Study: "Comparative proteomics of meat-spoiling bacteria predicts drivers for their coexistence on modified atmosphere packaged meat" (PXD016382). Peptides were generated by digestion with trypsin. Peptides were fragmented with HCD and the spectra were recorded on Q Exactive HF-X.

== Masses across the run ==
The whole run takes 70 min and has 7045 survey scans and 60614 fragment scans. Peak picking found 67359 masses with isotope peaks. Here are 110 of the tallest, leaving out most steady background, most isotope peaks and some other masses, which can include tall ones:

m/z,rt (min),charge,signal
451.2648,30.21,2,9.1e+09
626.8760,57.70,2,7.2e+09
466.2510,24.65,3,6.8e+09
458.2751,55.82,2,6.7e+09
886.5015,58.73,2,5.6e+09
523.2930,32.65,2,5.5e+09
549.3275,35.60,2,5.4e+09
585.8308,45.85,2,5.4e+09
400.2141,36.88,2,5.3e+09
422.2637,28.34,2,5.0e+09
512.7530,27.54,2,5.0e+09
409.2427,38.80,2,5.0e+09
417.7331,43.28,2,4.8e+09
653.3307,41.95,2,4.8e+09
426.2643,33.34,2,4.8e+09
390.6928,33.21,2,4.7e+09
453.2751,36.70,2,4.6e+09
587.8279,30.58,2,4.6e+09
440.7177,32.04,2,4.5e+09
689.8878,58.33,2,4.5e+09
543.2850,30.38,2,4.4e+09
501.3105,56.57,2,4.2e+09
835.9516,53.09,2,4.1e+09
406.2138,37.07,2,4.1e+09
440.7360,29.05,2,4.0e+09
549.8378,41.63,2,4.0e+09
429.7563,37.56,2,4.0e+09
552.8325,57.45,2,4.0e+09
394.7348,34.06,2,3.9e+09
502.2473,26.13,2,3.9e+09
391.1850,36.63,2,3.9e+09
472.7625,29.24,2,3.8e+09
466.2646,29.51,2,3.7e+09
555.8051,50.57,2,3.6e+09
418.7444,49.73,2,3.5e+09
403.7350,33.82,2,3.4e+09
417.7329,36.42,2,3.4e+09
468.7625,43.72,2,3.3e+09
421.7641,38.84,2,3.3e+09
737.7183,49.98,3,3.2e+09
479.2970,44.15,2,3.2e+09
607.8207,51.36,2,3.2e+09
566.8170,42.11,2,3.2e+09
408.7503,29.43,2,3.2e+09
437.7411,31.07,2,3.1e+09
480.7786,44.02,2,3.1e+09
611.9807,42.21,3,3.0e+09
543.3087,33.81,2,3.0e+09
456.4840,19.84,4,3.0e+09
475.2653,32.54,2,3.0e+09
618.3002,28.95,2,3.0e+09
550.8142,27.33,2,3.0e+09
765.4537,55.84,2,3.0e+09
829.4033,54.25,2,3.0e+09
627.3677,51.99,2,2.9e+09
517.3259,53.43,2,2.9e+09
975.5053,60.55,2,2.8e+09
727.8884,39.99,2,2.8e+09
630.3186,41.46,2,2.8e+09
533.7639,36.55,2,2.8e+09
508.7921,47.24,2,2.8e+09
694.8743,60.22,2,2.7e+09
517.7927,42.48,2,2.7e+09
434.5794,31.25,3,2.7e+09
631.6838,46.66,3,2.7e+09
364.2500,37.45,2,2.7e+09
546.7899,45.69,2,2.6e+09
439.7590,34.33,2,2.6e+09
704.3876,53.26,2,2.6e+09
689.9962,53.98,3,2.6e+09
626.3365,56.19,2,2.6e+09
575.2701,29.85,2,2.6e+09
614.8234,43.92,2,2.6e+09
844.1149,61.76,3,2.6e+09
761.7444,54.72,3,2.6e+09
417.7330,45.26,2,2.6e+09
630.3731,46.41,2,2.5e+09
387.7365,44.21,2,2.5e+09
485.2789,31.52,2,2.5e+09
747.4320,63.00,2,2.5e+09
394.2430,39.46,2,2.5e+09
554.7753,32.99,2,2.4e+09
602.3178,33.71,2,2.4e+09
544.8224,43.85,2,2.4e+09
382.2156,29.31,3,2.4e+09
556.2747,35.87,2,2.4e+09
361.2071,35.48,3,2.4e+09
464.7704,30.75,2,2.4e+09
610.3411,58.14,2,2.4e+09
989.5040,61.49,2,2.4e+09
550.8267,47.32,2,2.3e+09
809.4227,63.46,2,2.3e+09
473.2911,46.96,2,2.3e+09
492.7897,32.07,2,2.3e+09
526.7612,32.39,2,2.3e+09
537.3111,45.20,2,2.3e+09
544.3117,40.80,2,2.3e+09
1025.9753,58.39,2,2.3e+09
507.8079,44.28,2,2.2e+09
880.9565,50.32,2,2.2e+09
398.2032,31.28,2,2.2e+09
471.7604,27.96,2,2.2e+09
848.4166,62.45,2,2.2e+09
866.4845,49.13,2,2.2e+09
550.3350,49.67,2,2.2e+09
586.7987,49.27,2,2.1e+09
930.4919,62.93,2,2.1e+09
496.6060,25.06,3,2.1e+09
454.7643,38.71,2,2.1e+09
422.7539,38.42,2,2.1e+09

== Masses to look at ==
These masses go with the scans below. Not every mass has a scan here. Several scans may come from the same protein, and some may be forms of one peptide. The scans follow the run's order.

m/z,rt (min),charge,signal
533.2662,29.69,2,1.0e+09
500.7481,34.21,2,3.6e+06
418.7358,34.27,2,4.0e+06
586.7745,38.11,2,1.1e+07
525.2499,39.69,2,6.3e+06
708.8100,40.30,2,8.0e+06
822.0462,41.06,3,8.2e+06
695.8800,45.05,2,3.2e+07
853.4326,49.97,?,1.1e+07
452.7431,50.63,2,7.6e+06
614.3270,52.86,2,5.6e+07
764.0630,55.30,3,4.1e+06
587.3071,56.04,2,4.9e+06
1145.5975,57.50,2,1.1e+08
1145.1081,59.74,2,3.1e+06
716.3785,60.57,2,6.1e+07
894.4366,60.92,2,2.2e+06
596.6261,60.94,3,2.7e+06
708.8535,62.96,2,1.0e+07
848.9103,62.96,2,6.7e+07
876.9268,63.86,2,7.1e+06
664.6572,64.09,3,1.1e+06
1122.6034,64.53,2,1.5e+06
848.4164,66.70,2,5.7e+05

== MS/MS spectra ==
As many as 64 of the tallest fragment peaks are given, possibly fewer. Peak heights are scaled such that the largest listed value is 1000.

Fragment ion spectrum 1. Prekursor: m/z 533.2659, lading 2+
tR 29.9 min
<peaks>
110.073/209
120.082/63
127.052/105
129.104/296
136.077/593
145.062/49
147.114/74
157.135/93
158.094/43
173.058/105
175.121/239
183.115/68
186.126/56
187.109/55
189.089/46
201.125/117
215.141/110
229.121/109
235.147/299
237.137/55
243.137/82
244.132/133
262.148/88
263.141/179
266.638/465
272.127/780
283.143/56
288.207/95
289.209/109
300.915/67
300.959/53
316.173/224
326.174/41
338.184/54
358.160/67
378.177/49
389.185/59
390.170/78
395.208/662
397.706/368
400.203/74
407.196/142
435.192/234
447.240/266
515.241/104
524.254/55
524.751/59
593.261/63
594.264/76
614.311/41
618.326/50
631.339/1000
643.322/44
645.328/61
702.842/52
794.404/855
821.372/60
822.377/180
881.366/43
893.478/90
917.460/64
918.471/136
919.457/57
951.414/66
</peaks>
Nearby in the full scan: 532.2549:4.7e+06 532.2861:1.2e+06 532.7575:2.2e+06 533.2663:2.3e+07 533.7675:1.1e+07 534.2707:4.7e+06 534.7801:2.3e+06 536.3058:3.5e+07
Ions assigned: 175.121 y1 +R, 338.184 y2 +Y, 395.208 y3 +G, 266.638 y4²⁺ +H, 631.339 y5 +V, 316.173 y5²⁺, 794.404 y6 +Y, 397.706 y6²⁺, 893.478 y7 +V, 447.240 y7²⁺, 173.058 b2 +GD, 272.127 b3 +V, 435.192 b4 +Y, 158.094 y1-NH3, 515.241 y4-NH3, 614.311 y5-NH3, 145.062 a2, 244.132 a3, 407.196 a4, 524.751 prec-NH3²⁺, 235.147 int VY-CO, 237.137 int VH, 263.141 int VY, 400.203 int YVH, 110.073 immonium H, 136.077 immonium Y
Candidate sequences:
- GDVYVHGYR 99%

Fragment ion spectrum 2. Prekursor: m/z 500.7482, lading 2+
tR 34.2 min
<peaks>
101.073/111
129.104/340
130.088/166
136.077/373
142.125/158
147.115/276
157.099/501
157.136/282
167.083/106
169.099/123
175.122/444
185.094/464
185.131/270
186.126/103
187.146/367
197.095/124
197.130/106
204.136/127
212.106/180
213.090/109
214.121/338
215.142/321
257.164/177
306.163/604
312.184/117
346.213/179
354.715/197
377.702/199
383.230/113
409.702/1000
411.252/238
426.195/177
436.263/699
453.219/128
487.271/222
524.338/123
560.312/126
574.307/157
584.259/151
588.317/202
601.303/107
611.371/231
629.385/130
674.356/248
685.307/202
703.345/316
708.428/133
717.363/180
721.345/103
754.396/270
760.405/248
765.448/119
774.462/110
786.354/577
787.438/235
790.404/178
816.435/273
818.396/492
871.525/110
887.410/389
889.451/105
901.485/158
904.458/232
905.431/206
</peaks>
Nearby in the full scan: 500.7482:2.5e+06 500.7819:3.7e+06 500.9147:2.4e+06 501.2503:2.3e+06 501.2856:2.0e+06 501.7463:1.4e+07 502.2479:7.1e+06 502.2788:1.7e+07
Ions assigned: 175.122 y1 +R, 306.163 y2 +M, 584.259 y4 +YD, 685.307 y5 +T, 786.354 y6 +T, 887.410 y7 +T, 215.142 b2 +IT, 197.130 b2-H2O, 187.146 a2, 136.077 immonium Y
Candidate sequences:
- ITTTYDMR 99%

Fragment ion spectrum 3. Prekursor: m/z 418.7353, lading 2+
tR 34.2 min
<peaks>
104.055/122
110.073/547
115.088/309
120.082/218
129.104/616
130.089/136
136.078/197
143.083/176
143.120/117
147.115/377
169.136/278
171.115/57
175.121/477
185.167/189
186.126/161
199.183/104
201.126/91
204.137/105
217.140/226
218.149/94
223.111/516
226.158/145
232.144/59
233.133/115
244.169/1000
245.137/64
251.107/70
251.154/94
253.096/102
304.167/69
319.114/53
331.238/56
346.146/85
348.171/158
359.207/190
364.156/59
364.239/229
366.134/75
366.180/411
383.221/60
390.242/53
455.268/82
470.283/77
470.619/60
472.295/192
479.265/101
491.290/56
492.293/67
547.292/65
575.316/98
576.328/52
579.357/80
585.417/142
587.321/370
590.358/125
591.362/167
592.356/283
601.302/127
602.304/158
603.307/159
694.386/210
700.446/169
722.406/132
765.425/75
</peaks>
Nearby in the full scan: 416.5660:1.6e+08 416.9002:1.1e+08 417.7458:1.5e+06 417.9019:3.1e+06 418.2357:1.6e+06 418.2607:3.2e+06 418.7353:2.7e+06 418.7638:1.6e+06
Ions assigned: 147.115 y1 +K, 331.238 y3 +IA, 579.357 y5 +TF, 694.386 y6 +D, 765.425 y7 +A, 143.083 b2 +AA, 129.104 y1-H2O, 130.089 y1-NH3, 201.126 y2-NH3, 601.302 b6-H2O, 115.088 a2, 120.082 immonium F
Candidate sequences:
- AADTFIAK 90%

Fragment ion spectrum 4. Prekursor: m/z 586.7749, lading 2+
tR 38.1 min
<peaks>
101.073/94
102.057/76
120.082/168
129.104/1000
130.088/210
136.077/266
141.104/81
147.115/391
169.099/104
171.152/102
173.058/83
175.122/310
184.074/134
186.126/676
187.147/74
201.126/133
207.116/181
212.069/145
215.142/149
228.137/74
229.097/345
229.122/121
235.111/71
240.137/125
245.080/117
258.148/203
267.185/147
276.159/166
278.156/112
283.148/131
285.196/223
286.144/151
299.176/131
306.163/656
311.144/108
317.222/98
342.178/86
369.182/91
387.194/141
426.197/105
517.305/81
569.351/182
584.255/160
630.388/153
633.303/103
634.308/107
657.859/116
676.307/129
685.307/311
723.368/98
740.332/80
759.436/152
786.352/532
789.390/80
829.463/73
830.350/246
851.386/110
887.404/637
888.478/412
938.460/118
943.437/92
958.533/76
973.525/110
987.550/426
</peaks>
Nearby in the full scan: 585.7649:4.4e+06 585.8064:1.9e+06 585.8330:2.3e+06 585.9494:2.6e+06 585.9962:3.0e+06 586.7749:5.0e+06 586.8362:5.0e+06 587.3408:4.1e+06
Relative to scan 2, this peptide measures about 172.05 Da heavier. Shared peaks include that scan's y1, y2, y4, y5, y6 and y7. Moved by the same mass: scan 2's b2 to 387.194 (b4 here).
Ions assigned: 175.122 y1 +R, 306.163 y2 +M, 584.255 y4 +YD, 685.307 y5 +T, 786.352 y6 +T, 887.404 y7 +T, 173.058 b2 +GD, 286.144 b3 +I, 387.194 b4 +T, 369.182 b4-H2O, 258.148 a3, 136.077 immonium Y
Candidate sequences:
- GDITTTYDMR 99%

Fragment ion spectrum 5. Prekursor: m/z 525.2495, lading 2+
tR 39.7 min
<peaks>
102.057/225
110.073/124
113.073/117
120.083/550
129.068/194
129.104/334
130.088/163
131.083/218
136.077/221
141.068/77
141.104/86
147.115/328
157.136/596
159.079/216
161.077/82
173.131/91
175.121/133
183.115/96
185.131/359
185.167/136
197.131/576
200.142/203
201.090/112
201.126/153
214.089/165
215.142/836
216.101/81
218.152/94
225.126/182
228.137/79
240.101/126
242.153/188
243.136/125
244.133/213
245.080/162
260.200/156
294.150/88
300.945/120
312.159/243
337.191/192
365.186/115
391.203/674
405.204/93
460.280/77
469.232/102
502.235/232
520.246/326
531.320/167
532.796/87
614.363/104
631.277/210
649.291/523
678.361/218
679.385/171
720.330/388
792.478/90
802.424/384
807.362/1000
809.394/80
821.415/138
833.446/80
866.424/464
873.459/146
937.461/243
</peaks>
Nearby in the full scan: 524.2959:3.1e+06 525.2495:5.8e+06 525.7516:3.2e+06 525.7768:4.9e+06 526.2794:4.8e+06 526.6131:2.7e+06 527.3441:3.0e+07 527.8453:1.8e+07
Ions assigned: 147.115 y1 +K, 244.133 y2 +N(-17.03), 391.203 y3 +F, 520.246 y4 +E, 649.291 y5 +E, 720.330 y6 +A, 807.362 y7 +S, 243.136 b2 +EL, 129.104 y1-H2O, 130.088 y1-NH3, 502.235 y4-H2O, 631.277 y5-H2O, 225.126 b2-H2O, 312.159 b3-H2O, 102.057 a1, 215.142 a2, 131.083 int SA-CO, 141.068 int SA-H2O, 159.079 int SA, 173.131 int LS-CO, 183.115 int LS-H2O, 201.090 int AE, 201.126 int LS, 120.083 immonium F
Candidate sequences:
- ELSAEEFN(-17.03)K 75%

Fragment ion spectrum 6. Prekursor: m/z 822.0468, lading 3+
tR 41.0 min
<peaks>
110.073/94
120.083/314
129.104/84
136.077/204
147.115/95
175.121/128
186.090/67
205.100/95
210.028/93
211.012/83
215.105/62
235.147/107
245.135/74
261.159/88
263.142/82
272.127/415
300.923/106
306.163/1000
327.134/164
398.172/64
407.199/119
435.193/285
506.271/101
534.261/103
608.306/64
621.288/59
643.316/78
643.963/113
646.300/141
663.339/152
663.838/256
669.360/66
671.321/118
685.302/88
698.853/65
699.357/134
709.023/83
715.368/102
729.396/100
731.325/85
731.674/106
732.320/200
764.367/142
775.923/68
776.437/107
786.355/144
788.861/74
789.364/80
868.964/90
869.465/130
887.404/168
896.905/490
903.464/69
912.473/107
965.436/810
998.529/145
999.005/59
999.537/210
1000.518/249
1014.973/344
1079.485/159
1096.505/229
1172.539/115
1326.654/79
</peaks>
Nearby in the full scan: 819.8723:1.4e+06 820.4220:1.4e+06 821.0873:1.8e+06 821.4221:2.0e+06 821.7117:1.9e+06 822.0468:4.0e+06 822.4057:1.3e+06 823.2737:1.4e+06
Ions assigned: 175.121 y1 +R, 306.163 y2 +M, 685.302 y5 +TYD, 786.355 y6 +T, 887.404 y7 +T, 1172.539 y10 +GDI, 896.905 y15²⁺, 965.436 y16²⁺ +H, 1014.973 y17²⁺ +V, 1096.505 y18²⁺ +Y, 272.127 b3 +GDV, 435.193 b4 +Y, 534.261 b5 +V, 671.321 b6 +H, 646.300 b11²⁺, 732.320 b13²⁺ +GD, 788.861 b14²⁺ +I, 1079.485 b19²⁺, 407.199 a4, 506.271 a5, 215.105 int DV, 235.147 int VY-CO, 263.142 int VY, 110.073 immonium H, 136.077 immonium Y, 789.364 b14²⁺ iso1
Candidate sequences:
- GDVYVHGYREDGDITTTYDMR as its M+1 isotope 99%

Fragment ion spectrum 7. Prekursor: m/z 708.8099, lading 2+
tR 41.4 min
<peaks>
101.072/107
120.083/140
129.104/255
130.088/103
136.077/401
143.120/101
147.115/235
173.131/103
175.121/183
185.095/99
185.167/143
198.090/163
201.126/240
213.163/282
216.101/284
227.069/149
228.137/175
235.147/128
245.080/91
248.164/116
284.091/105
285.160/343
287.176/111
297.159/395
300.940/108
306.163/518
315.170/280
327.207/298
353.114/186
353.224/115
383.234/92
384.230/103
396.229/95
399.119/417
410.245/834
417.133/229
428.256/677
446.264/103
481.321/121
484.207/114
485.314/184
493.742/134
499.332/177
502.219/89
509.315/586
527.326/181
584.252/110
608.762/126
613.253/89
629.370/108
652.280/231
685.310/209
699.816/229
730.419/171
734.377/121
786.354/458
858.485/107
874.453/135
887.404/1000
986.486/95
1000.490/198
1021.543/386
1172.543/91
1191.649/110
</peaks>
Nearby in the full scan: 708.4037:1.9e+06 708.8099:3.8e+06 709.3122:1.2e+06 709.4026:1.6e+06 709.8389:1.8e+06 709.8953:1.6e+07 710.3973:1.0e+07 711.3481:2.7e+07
Against scan 4, the neutral mass is about 244.07 Da heavier. Recurring here: that scan's y1, y2, y4, y5, y6 and y7. Shifted by that mass: scan 4's b2 to 417.133 (b4 here).
Ions assigned: 175.121 y1 +R, 306.163 y2 +M, 584.252 y4 +YD, 685.310 y5 +T, 786.354 y6 +T, 887.404 y7 +T, 1000.490 y8 +I, 1172.543 y10 +GD, 245.080 b2 +ED, 417.133 b4 +GD, 227.069 b2-H2O, 284.091 b3-H2O, 399.119 b4-H2O, 613.253 b6-H2O, 136.077 immonium Y
Candidate sequences:
- EDGDITTTYDMR 99%

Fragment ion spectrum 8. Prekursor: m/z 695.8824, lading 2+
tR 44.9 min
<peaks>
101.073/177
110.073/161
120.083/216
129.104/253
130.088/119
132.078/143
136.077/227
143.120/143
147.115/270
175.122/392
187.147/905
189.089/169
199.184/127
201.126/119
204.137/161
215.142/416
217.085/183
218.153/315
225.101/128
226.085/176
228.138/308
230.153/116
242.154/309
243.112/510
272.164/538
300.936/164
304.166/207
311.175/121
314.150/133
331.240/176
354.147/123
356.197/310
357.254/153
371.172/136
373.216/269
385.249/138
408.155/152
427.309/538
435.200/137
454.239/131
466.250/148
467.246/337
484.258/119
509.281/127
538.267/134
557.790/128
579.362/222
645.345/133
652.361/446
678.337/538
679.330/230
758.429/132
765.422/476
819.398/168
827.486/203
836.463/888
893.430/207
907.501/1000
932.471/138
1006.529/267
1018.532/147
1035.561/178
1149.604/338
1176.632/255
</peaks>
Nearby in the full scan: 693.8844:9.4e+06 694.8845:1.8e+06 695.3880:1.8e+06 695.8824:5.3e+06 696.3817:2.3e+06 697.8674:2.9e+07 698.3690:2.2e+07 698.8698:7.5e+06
Relative to scan 3, this peptide measures about 554.29 Da heavier. Recurring here: that scan's y1, y3, y5 and y7.
Ions assigned: 147.115 y1 +K, 218.153 y2 +A, 331.240 y3 +I, 579.362 y5 +TF, 765.422 y7 +AD, 836.463 y8 +A, 907.501 y9 +A, 1035.561 y10 +Q, 1149.604 y11 +N, 242.154 b3 +GAI, 356.197 b4 +N, 484.258 b5 +Q, 129.104 y1-H2O, 130.088 y1-NH3, 201.126 y2-NH3, 1018.532 y10-NH3, 509.281 y10-H2O²⁺, 466.250 b5-H2O, 538.267 b6-NH3, 101.073 a2, 314.150 int NQA, 120.083 immonium F
Candidate sequences:
- GAINQAAADTFIAK 99%

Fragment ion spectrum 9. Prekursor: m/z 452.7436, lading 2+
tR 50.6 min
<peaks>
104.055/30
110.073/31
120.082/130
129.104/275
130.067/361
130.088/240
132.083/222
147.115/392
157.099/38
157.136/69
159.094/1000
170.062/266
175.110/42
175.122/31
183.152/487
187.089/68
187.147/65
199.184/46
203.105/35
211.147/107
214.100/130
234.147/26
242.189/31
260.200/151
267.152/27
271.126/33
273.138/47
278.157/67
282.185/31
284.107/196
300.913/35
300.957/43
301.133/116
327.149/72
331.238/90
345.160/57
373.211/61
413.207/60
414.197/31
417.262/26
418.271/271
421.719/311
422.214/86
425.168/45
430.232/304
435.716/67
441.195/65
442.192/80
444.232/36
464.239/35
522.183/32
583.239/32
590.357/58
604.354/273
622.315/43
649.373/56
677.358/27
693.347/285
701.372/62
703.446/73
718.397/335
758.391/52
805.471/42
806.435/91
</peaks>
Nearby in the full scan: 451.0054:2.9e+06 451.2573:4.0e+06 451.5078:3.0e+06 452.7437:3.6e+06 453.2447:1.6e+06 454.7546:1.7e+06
Ions assigned: 147.115 y1 +K, 260.200 y2 +L, 331.238 y3 +A, 418.271 y4 +S, 604.354 y5 +W, 718.397 y6 +N, 301.133 b2 +WN, 129.104 y1-H2O, 130.088 y1-NH3, 242.189 y2-H2O, 701.372 y6-NH3, 284.107 b2-NH3, 273.138 a2, 444.232 prec-NH3²⁺, 327.149 int WSA-H2O, 345.160 int WSA, 159.094 immonium W
Candidate sequences:
- WNWSALK 99%

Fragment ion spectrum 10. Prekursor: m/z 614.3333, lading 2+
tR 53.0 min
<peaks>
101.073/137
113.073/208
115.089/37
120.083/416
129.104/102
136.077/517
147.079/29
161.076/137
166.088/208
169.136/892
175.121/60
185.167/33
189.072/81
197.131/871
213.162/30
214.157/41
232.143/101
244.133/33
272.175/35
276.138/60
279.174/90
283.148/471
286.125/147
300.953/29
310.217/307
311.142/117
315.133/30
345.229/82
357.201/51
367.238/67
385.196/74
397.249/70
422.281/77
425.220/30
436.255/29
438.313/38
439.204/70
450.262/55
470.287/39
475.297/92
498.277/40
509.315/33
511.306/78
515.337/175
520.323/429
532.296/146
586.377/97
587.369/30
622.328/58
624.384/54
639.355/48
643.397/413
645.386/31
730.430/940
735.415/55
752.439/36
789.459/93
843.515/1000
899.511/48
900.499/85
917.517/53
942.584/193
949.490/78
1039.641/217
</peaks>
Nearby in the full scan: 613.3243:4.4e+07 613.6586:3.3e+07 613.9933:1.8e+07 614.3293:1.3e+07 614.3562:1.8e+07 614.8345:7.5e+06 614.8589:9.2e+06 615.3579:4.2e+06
Ions assigned: 166.088 y1 +F, 279.174 y2 +I, 475.297 y4 +PV, 789.459 y7 +ADK, 917.517 y8 +Q, 311.142 b2 +YF, 439.204 b3 +Q, 949.490 b8, 899.511 y8-H2O, 900.499 y8-NH3, 450.262 y8-H2O²⁺, 283.148 a2, 310.217 int PVI, 315.133 int QAD, 438.313 int KPVI, 101.073 immonium Q, 120.083 immonium F, 136.077 immonium Y
Candidate sequences:
- YFQADKPVIF 65%

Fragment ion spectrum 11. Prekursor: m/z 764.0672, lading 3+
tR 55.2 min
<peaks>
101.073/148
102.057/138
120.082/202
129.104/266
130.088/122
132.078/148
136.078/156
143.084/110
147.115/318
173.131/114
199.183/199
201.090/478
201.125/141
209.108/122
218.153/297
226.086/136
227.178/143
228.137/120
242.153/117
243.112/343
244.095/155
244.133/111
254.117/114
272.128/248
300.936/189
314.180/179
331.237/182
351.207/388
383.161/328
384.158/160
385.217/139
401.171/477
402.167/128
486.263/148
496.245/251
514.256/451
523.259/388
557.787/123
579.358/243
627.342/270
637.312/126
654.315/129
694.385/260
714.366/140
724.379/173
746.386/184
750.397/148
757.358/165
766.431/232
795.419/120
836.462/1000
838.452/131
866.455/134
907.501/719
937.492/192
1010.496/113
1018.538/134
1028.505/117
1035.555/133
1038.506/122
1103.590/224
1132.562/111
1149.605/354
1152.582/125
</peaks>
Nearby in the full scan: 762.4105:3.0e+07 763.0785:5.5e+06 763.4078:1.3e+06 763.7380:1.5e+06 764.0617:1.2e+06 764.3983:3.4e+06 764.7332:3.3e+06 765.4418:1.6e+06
Compared with scan 3, this peptide measures about 1453.72 Da heavier. Shared peaks include scan 3's y1, y3, y5 and y6.
Ions assigned: 147.115 y1 +K, 218.153 y2 +A, 331.237 y3 +I, 579.358 y5 +TF, 694.385 y6 +D, 836.462 y8 +AA, 907.501 y9 +A, 1035.555 y10 +Q, 201.090 b2 +EA, 272.128 b3 +A, 401.171 b4 +E, 514.256 b5 +I, 627.342 b6 +L, 129.104 y1-H2O, 130.088 y1-NH3, 201.125 y2-NH3, 1018.538 y10-NH3, 254.117 b3-H2O, 383.161 b4-H2O, 496.245 b5-H2O, 1010.496 b11-NH3, 102.057 a1, 244.133 a3, 486.263 a5, 143.084 int AA, 199.183 int IL-CO, 227.178 int IL, 242.153 int GAI, 243.112 int ANG, 244.095 int DQ, 101.073 immonium Q, 120.082 immonium F
Candidate sequences:
- EAAEILSANGAIDQAAADTFIAK 95%
- EAAEILSANGAINQAAADTFIAK as its M+1 isotope 5%

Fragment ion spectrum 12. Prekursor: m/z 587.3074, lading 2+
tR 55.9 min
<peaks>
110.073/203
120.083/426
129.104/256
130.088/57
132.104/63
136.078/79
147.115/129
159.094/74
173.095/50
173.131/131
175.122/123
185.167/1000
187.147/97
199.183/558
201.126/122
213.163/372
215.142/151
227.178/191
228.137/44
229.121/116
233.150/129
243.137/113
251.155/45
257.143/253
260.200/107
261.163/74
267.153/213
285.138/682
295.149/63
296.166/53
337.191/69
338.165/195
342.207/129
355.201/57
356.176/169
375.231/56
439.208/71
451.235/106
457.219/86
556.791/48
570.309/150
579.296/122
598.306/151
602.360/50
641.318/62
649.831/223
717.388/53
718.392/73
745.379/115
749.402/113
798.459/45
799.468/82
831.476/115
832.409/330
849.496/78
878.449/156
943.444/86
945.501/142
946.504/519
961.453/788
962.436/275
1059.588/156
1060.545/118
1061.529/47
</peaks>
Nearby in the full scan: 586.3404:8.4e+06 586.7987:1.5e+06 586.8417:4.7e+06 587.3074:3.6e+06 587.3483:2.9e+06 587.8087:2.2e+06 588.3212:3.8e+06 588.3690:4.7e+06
Ions assigned: 175.122 y1 +R, 451.235 y3 +FE, 598.306 y4 +F, 745.379 y5 +F, 832.409 y6 +S, 961.453 y7 +E, 213.163 b2 +LV, 342.207 b3 +E, 943.444 y7-H2O, 185.167 a2, 120.083 immonium F
Candidate sequences:
- LVESFFFER 99%

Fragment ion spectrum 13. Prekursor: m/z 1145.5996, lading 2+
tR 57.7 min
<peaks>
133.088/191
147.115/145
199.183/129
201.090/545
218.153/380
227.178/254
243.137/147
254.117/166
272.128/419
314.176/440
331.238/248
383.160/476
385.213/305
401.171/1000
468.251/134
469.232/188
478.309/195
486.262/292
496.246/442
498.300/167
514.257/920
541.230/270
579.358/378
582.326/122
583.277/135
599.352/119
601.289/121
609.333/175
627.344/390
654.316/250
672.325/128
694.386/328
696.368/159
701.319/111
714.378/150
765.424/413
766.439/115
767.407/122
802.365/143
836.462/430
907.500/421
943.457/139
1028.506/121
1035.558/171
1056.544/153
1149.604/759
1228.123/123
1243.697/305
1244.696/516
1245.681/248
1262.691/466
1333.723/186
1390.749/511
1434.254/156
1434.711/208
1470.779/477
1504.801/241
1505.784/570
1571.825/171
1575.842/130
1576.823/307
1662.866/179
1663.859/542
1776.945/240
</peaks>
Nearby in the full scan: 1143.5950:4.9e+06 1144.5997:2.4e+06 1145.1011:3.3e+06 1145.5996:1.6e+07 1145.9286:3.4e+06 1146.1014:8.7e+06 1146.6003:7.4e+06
Ions assigned: 147.115 y1 +K, 218.153 y2 +A, 331.238 y3 +I, 478.309 y4 +F, 579.358 y5 +T, 694.386 y6 +D, 765.424 y7 +A, 836.462 y8 +A, 907.500 y9 +A, 1035.558 y10 +Q, 1149.604 y11 +N, 1262.691 y12 +I, 1333.723 y13 +A, 1390.749 y14 +G, 1504.801 y15 +N, 1575.842 y16 +A, 1662.866 y17 +S, 201.090 b2 +EA, 272.128 b3 +A, 401.171 b4 +E, 514.257 b5 +I, 627.344 b6 +L, 714.378 b7 +S, 254.117 b3-H2O, 383.160 b4-H2O, 496.246 b5-H2O, 609.333 b6-H2O, 696.368 b7-H2O, 767.407 b8-H2O, 486.262 a5, 199.183 int IL-CO, 227.178 int IL, 243.137 int EI, 314.176 int AEI, 385.213 int AAEI, 1663.859 y17 iso1
Candidate sequences:
- EAAEILSANGAINQAAADTFIAK as its M+1 isotope 90%

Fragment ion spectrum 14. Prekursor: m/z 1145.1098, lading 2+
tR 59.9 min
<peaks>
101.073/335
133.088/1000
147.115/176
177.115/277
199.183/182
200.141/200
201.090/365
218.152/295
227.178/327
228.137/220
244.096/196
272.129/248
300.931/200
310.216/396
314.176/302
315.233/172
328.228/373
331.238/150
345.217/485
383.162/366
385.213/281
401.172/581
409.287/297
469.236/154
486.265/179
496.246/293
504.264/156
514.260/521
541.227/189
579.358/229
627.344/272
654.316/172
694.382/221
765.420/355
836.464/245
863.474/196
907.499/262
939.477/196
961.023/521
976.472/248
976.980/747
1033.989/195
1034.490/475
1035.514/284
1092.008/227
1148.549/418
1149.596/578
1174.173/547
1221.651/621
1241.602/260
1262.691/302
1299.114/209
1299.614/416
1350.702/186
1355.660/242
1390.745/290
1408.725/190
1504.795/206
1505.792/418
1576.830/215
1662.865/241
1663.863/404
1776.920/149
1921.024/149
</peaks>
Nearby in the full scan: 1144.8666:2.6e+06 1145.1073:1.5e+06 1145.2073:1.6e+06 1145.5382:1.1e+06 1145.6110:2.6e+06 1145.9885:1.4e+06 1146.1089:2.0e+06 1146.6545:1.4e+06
Against scan 8, this peptide measures about 898.45 Da heavier. Recurring here: that scan's y1, y2, y3, y5, y7, y8, y9 and y11.
Ions assigned: 147.115 y1 +K, 218.152 y2 +A, 331.238 y3 +I, 579.358 y5 +TF, 694.382 y6 +D, 765.420 y7 +A, 836.464 y8 +A, 907.499 y9 +A, 1149.596 y11 +NQ, 1262.691 y12 +I, 1390.745 y14 +GA, 1504.795 y15 +N, 1662.865 y17 +SA, 201.090 b2 +EA, 272.129 b3 +A, 401.172 b4 +E, 514.260 b5 +I, 627.344 b6 +L, 200.141 y2-H2O, 383.162 b4-H2O, 496.246 b5-H2O, 486.265 a5, 314.176 int AEI, 385.213 int AAEI, 101.073 immonium Q, 1663.863 y17 iso1
Candidate sequences:
- EAAEILSANGAINQAAADTFIAK 99%

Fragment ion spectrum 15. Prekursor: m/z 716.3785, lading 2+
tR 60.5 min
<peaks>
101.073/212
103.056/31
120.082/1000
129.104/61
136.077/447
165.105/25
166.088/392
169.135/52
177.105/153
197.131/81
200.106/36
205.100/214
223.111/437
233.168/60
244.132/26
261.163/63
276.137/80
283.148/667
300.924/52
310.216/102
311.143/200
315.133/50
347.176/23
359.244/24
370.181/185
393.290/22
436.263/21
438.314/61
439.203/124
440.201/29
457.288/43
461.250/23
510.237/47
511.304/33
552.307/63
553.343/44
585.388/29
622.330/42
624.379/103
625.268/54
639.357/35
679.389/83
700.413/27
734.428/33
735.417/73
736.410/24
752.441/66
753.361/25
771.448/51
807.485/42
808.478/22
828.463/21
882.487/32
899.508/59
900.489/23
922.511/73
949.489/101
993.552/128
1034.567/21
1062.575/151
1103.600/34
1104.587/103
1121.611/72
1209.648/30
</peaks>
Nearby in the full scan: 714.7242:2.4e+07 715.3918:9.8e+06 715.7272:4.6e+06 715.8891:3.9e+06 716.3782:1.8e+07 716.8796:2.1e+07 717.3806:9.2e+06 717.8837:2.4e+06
Ions assigned: 166.088 y1 +F, 223.111 y2 +G, 370.181 y3 +F, 679.389 y6 +PVI, 807.485 y7 +K, 922.511 y8 +D, 993.552 y9 +A, 1121.611 y10 +Q, 311.143 b2 +YF, 439.203 b3 +Q, 510.237 b4 +A, 625.268 b5 +D, 753.361 b6 +K, 949.489 b8 +PV, 1062.575 b9 +I, 1209.648 b10 +F, 205.100 y2-H2O, 1103.600 y10-H2O, 1104.587 y10-NH3, 552.307 y10-H2O²⁺, 283.148 a2, 169.135 int PV-CO, 197.131 int PV, 200.106 int QA, 233.168 int IF-CO, 244.132 int DK, 261.163 int IF, 276.137 int FQ, 310.216 int PVI, 315.133 int QAD, 347.176 int FQA, 438.314 int KPVI, 457.288 int PVIF, 101.073 immonium Q, 120.082 immonium F, 136.077 immonium Y
Candidate sequences:
- YFQADKPVIFGF 99%

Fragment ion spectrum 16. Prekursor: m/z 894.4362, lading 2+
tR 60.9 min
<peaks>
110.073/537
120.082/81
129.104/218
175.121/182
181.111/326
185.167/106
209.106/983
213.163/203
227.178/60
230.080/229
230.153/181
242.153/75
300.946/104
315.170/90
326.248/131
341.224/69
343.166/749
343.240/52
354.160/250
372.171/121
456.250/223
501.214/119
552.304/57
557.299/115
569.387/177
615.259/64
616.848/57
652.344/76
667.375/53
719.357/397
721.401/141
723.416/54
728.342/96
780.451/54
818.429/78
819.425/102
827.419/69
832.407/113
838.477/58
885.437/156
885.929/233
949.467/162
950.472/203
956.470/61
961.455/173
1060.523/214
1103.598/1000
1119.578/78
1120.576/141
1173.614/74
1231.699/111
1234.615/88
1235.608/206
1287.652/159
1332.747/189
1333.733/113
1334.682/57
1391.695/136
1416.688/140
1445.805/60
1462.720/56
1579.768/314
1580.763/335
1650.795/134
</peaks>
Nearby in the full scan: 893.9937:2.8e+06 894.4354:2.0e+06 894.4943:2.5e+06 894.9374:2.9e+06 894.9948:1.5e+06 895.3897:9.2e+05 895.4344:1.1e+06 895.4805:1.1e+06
Relative to scan 12, this peptide measures about 614.26 Da heavier. Recurring here: that scan's y1, y6 and y7. Moved by the same mass: scan 12's b2 to 827.419 (b7 here), b3 to 956.470 (b8 here).
Ions assigned: 175.121 y1 +R, 832.407 y6, 961.455 y7 +E, 1060.523 y8 +V, 1173.614 y9 +L, 1287.652 y10 +N, 1416.688 y11 +E, 1579.768 y12 +Y, 1650.795 y13 +A, 209.106 b2 +HA, 372.171 b3 +Y, 501.214 b4 +E, 615.259 b5 +N, 728.342 b6 +L, 827.419 b7 +V, 956.470 b8 +E, 354.160 b3-H2O, 181.111 a2, 885.437 prec-H2O²⁺, 885.929 prec-NH3²⁺, 456.250 int ENLV, 110.073 immonium H, 120.082 immonium F, 1580.763 y12 iso1
Candidate sequences:
- HAYENLVESFFFER 99%

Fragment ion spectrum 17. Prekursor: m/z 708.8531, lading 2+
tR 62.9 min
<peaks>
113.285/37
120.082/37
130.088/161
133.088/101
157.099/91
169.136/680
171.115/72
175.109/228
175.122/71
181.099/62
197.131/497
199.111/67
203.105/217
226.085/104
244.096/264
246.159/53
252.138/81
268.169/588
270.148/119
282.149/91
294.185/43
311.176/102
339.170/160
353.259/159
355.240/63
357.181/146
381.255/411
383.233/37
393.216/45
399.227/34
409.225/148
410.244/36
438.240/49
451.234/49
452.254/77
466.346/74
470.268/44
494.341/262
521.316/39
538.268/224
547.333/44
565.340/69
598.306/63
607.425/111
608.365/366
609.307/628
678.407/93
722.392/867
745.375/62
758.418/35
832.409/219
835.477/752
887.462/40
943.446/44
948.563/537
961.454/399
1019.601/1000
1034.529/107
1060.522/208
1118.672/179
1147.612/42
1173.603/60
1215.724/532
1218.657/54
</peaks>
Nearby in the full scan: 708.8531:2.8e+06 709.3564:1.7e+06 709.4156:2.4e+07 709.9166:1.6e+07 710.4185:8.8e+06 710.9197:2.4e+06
Compared with scan 12, this peptide measures about 243.09 Da heavier. The peaks in common include scan 12's y1, y3, y4, y5, y6 and y7.
Ions assigned: 175.122 y1 +R, 451.234 y3 +FE, 598.306 y4 +F, 745.375 y5 +F, 832.409 y6 +S, 961.454 y7 +E, 1060.522 y8 +V, 1173.603 y9 +L, 244.096 b2 +EN, 357.181 b3 +L, 943.446 y7-H2O, 226.085 b2-H2O, 339.170 b3-H2O, 438.240 b4-H2O, 120.082 immonium F
Candidate sequences:
- ENLVESFFFER 99%

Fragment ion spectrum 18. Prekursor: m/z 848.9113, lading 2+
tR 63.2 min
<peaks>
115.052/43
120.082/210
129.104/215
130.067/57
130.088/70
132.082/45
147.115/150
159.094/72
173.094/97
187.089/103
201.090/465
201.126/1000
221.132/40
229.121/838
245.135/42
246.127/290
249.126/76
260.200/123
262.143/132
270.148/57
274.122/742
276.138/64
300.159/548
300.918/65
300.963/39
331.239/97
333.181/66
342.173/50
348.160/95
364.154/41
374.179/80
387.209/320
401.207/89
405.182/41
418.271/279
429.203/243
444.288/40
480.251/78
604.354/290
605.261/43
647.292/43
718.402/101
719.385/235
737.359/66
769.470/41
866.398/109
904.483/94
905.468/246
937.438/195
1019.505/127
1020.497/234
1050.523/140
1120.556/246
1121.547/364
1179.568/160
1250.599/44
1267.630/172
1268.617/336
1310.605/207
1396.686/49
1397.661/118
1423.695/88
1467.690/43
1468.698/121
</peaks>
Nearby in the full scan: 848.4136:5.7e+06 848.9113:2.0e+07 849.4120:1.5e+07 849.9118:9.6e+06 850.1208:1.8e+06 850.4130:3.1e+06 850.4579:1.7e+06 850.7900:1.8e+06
Against scan 9, the neutral mass is about 792.34 Da heavier. Recurring here: scan 9's y1, y2, y3, y4 and y5.
Ions assigned: 147.115 y1 +K, 260.200 y2 +L, 331.239 y3 +A, 418.271 y4 +S, 604.354 y5 +W, 719.385 y6 +N(+0.98), 905.468 y7 +W, 1020.497 y8 +D, 1121.547 y9 +T, 1268.617 y10 +F, 1397.661 y11 +E, 1468.698 y12 +A, 229.121 b2 +DI, 300.159 b3 +A, 429.203 b4 +E, 129.104 y1-H2O, 130.088 y1-NH3, 1250.599 y10-H2O, 201.126 a2, 401.207 a4, 173.094 int AE-CO, 201.090 int AE, 221.132 int FT-CO, 246.127 int WS-CO, 249.126 int FT, 274.122 int WS, 348.160 int AEF, 364.154 int FTD, 120.082 immonium F, 159.094 immonium W
Candidate sequences:
- DIAEFTDWN(+0.98)WSALK 98%

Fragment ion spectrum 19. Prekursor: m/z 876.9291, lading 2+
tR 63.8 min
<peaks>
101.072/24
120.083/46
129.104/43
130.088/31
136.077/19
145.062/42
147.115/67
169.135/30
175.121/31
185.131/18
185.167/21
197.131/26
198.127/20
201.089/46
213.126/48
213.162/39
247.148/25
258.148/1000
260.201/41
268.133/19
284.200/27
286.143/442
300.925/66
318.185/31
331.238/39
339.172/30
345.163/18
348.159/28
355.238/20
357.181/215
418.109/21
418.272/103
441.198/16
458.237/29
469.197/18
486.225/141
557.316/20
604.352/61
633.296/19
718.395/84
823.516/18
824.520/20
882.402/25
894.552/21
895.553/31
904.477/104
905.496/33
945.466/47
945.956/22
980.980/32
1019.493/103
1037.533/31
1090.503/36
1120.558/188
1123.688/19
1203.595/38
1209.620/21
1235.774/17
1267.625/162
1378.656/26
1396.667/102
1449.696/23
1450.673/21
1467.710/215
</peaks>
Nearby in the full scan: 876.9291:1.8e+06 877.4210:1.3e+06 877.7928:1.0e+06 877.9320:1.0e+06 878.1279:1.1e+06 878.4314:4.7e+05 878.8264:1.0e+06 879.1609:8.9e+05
Ions assigned: 147.115 y1 +K, 260.201 y2 +L, 331.238 y3 +A, 418.272 y4 +S, 604.352 y5 +W, 718.395 y6 +N, 904.477 y7 +W, 1120.558 y9 +TD, 1267.625 y10 +F, 1396.667 y11 +E, 1467.710 y12 +A, 286.143 b2 +D(+57.02)I, 357.181 b3 +A, 486.225 b4 +E, 633.296 b5 +F, 129.104 y1-H2O, 130.088 y1-NH3, 1378.656 y11-H2O, 1449.696 y12-H2O, 1450.673 y12-NH3, 268.133 b2-H2O, 339.172 b3-H2O, 145.062 a1, 258.148 a2, 185.131 int IA, 201.089 int AE, 348.159 int AEF, 120.083 immonium F
Candidate sequences:
- D(+57.02)IAEFTDWNWSALK 35%
- (+57.02)-DIAEFTDWNWSALK 35%

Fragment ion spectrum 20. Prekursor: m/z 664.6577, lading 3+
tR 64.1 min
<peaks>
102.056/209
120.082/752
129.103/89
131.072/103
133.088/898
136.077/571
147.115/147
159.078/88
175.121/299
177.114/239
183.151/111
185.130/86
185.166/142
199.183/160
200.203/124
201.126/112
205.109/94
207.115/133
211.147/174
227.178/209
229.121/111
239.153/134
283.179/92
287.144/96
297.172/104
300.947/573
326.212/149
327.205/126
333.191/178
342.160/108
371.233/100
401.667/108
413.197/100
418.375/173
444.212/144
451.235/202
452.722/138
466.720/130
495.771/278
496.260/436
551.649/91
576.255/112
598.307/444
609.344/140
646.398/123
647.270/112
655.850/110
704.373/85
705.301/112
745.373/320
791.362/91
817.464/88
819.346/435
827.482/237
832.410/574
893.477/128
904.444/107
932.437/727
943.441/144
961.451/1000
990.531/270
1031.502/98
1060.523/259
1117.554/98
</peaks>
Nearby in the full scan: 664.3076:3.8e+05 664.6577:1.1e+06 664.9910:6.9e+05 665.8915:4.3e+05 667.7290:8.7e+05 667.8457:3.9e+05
Relative to scan 16, the neutral mass is about 204.09 Da heavier. Recurring here: scan 16's y1, y6, y7 and y8. Moved by the same mass: that scan's b2 to 413.197 (b4 here), b3 to 576.255 (b5 here), b4 to 705.301 (b6 here), b5 to 819.346 (b7 here), b6 to 932.437 (b8 here).
Ions assigned: 175.121 y1 +R, 451.235 y3 +FE, 598.307 y4 +F, 745.373 y5 +F, 832.410 y6 +S, 961.451 y7 +E, 1060.523 y8 +V, 342.160 b3 +GFH, 413.197 b4 +A, 576.255 b5 +Y, 705.301 b6 +E, 819.346 b7 +N, 932.437 b8 +L, 466.720 b8²⁺, 1031.502 b9 +V, 943.441 y7-H2O, 401.667 b7-NH3²⁺, 904.444 a8, 201.126 int VE-CO, 229.121 int VE, 327.205 int NLV, 102.056 immonium E, 120.082 immonium F, 136.077 immonium Y
Candidate sequences:
- GFHAYENLVESFFFER 99%

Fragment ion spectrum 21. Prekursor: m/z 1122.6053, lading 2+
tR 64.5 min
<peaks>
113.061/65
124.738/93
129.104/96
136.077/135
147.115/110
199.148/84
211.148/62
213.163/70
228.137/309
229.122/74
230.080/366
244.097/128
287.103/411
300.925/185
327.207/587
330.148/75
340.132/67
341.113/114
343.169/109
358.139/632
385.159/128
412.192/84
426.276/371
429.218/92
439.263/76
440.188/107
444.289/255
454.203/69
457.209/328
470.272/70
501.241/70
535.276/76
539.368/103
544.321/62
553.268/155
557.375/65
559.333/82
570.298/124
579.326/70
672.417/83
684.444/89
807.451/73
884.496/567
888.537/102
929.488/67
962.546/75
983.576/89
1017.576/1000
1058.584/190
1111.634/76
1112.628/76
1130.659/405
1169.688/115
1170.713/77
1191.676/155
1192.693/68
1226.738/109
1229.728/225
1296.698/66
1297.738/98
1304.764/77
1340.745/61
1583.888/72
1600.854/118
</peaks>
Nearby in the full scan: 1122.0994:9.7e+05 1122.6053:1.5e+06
Ions assigned: -
Candidate sequences: unknown

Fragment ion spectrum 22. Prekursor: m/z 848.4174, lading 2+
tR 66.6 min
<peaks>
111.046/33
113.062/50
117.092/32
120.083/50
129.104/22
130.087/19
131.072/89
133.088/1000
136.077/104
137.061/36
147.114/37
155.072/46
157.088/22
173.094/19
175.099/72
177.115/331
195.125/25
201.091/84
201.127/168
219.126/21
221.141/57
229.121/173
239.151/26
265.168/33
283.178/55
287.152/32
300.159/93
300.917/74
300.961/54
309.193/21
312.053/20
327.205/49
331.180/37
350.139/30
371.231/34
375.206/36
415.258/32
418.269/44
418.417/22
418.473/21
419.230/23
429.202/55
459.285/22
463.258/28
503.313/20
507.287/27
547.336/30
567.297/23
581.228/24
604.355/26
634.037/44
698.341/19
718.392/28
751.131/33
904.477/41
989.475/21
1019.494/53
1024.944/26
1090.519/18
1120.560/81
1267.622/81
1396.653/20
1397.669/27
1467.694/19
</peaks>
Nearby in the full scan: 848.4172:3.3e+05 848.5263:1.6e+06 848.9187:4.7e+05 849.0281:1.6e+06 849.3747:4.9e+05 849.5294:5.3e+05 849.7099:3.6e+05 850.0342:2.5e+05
Against scan 18, the neutral mass is about 0.99 Da lighter. Recurring here: scan 18's b2, b3, b4, y1, y4 and y5. Moved by the same mass: scan 18's y6 to 718.392, y7 to 904.477, y8 to 1019.494, y9 to 1120.560, y10 to 1267.622.
Ions assigned: 147.114 y1 +K, 418.269 y4 +SAL, 604.355 y5 +W, 718.392 y6 +N, 904.477 y7 +W, 1019.494 y8 +D, 1120.560 y9 +T, 1267.622 y10 +F, 1396.653 y11 +E, 1467.694 y12 +A, 229.121 b2 +DI, 300.159 b3 +A, 429.202 b4 +E, 129.104 y1-H2O, 130.087 y1-NH3, 201.127 a2, 120.083 immonium F
Candidate sequences:
- DIAEFTDWNWSALK 99%

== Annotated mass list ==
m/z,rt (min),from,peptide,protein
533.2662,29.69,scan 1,GDVYVHGYR,Phosphoketolase family protein (A0A9Q3SWF7)
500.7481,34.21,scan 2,ITTTYDMR,Phosphoketolase family protein (A0A9Q3SWF7)
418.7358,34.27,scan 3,AADTFIAK,Phosphoketolase family protein (A0A9Q3SWF7)
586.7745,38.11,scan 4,GDITTTYDMR,Phosphoketolase family protein (A0A9Q3SWF7)
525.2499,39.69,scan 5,ELSAEEFN(-17.03)K (uncertain),"Phosphoketolase family protein (A0A9Q3SWF7), if the peptide is right"
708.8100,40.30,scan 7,EDGDITTTYDMR,Phosphoketolase family protein (A0A9Q3SWF7)
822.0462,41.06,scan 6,GDVYVHGYREDGDITTTYDMR as its M+1 isotope,Phosphoketolase family protein (A0A9Q3SWF7)
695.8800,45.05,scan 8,GAINQAAADTFIAK,Phosphoketolase family protein (A0A9Q3SWF7)
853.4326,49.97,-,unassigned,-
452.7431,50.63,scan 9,WNWSALK,Phosphoketolase family protein (A0A9Q3SWF7)
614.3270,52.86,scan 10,YFQADKPVIF (uncertain),"Phosphoketolase family protein (A0A9Q3SWF7), if the peptide is right"
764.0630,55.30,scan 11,EAAEILSANGAIDQAAADTFIAK,Phosphoketolase family protein (A0A9Q3SWF7) (or a close relative)
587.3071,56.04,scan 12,LVESFFFER,Phosphoketolase family protein (A0A9Q3SWF7)
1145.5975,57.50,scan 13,EAAEILSANGAINQAAADTFIAK as its M+1 isotope,Phosphoketolase family protein (A0A9Q3SWF7)
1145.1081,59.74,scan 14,EAAEILSANGAINQAAADTFIAK,Phosphoketolase family protein (A0A9Q3SWF7)
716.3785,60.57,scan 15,YFQADKPVIFGF,Phosphoketolase family protein (A0A9Q3SWF7)
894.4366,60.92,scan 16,HAYENLVESFFFER,Phosphoketolase family protein (A0A9Q3SWF7)
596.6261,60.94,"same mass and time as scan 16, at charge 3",HAYENLVESFFFER,Phosphoketolase family protein (A0A9Q3SWF7)
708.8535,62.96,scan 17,ENLVESFFFER,Phosphoketolase family protein (A0A9Q3SWF7)
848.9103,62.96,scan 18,DIAEFTDWN(+0.98)WSALK,Phosphoketolase family protein (A0A9Q3SWF7)
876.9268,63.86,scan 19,D(+57.02)IAEFTDWNWSALK (only a guess),"Phosphoketolase family protein (A0A9Q3SWF7), if the peptide is right"
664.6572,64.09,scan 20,GFHAYENLVESFFFER,Phosphoketolase family protein (A0A9Q3SWF7)
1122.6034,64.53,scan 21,unassigned,-
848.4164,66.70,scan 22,DIAEFTDWNWSALK,Phosphoketolase family protein (A0A9Q3SWF7)

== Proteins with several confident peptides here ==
- Scans 1, 2, 3, 4, 6, 7, 8, 9, 11, 12, 13, 14, 15, 16, 17, 18, 20 and 22: 16 peptides of Phosphoketolase family protein (C122C_1576, A0A9Q3SWF7). These scans cover residues 702-727, 731-751, 764-786 and 804-817 of its 817 residues. 1 of the peptides could also come from a close relative. Scans 5, 10 and 19 may belong here too.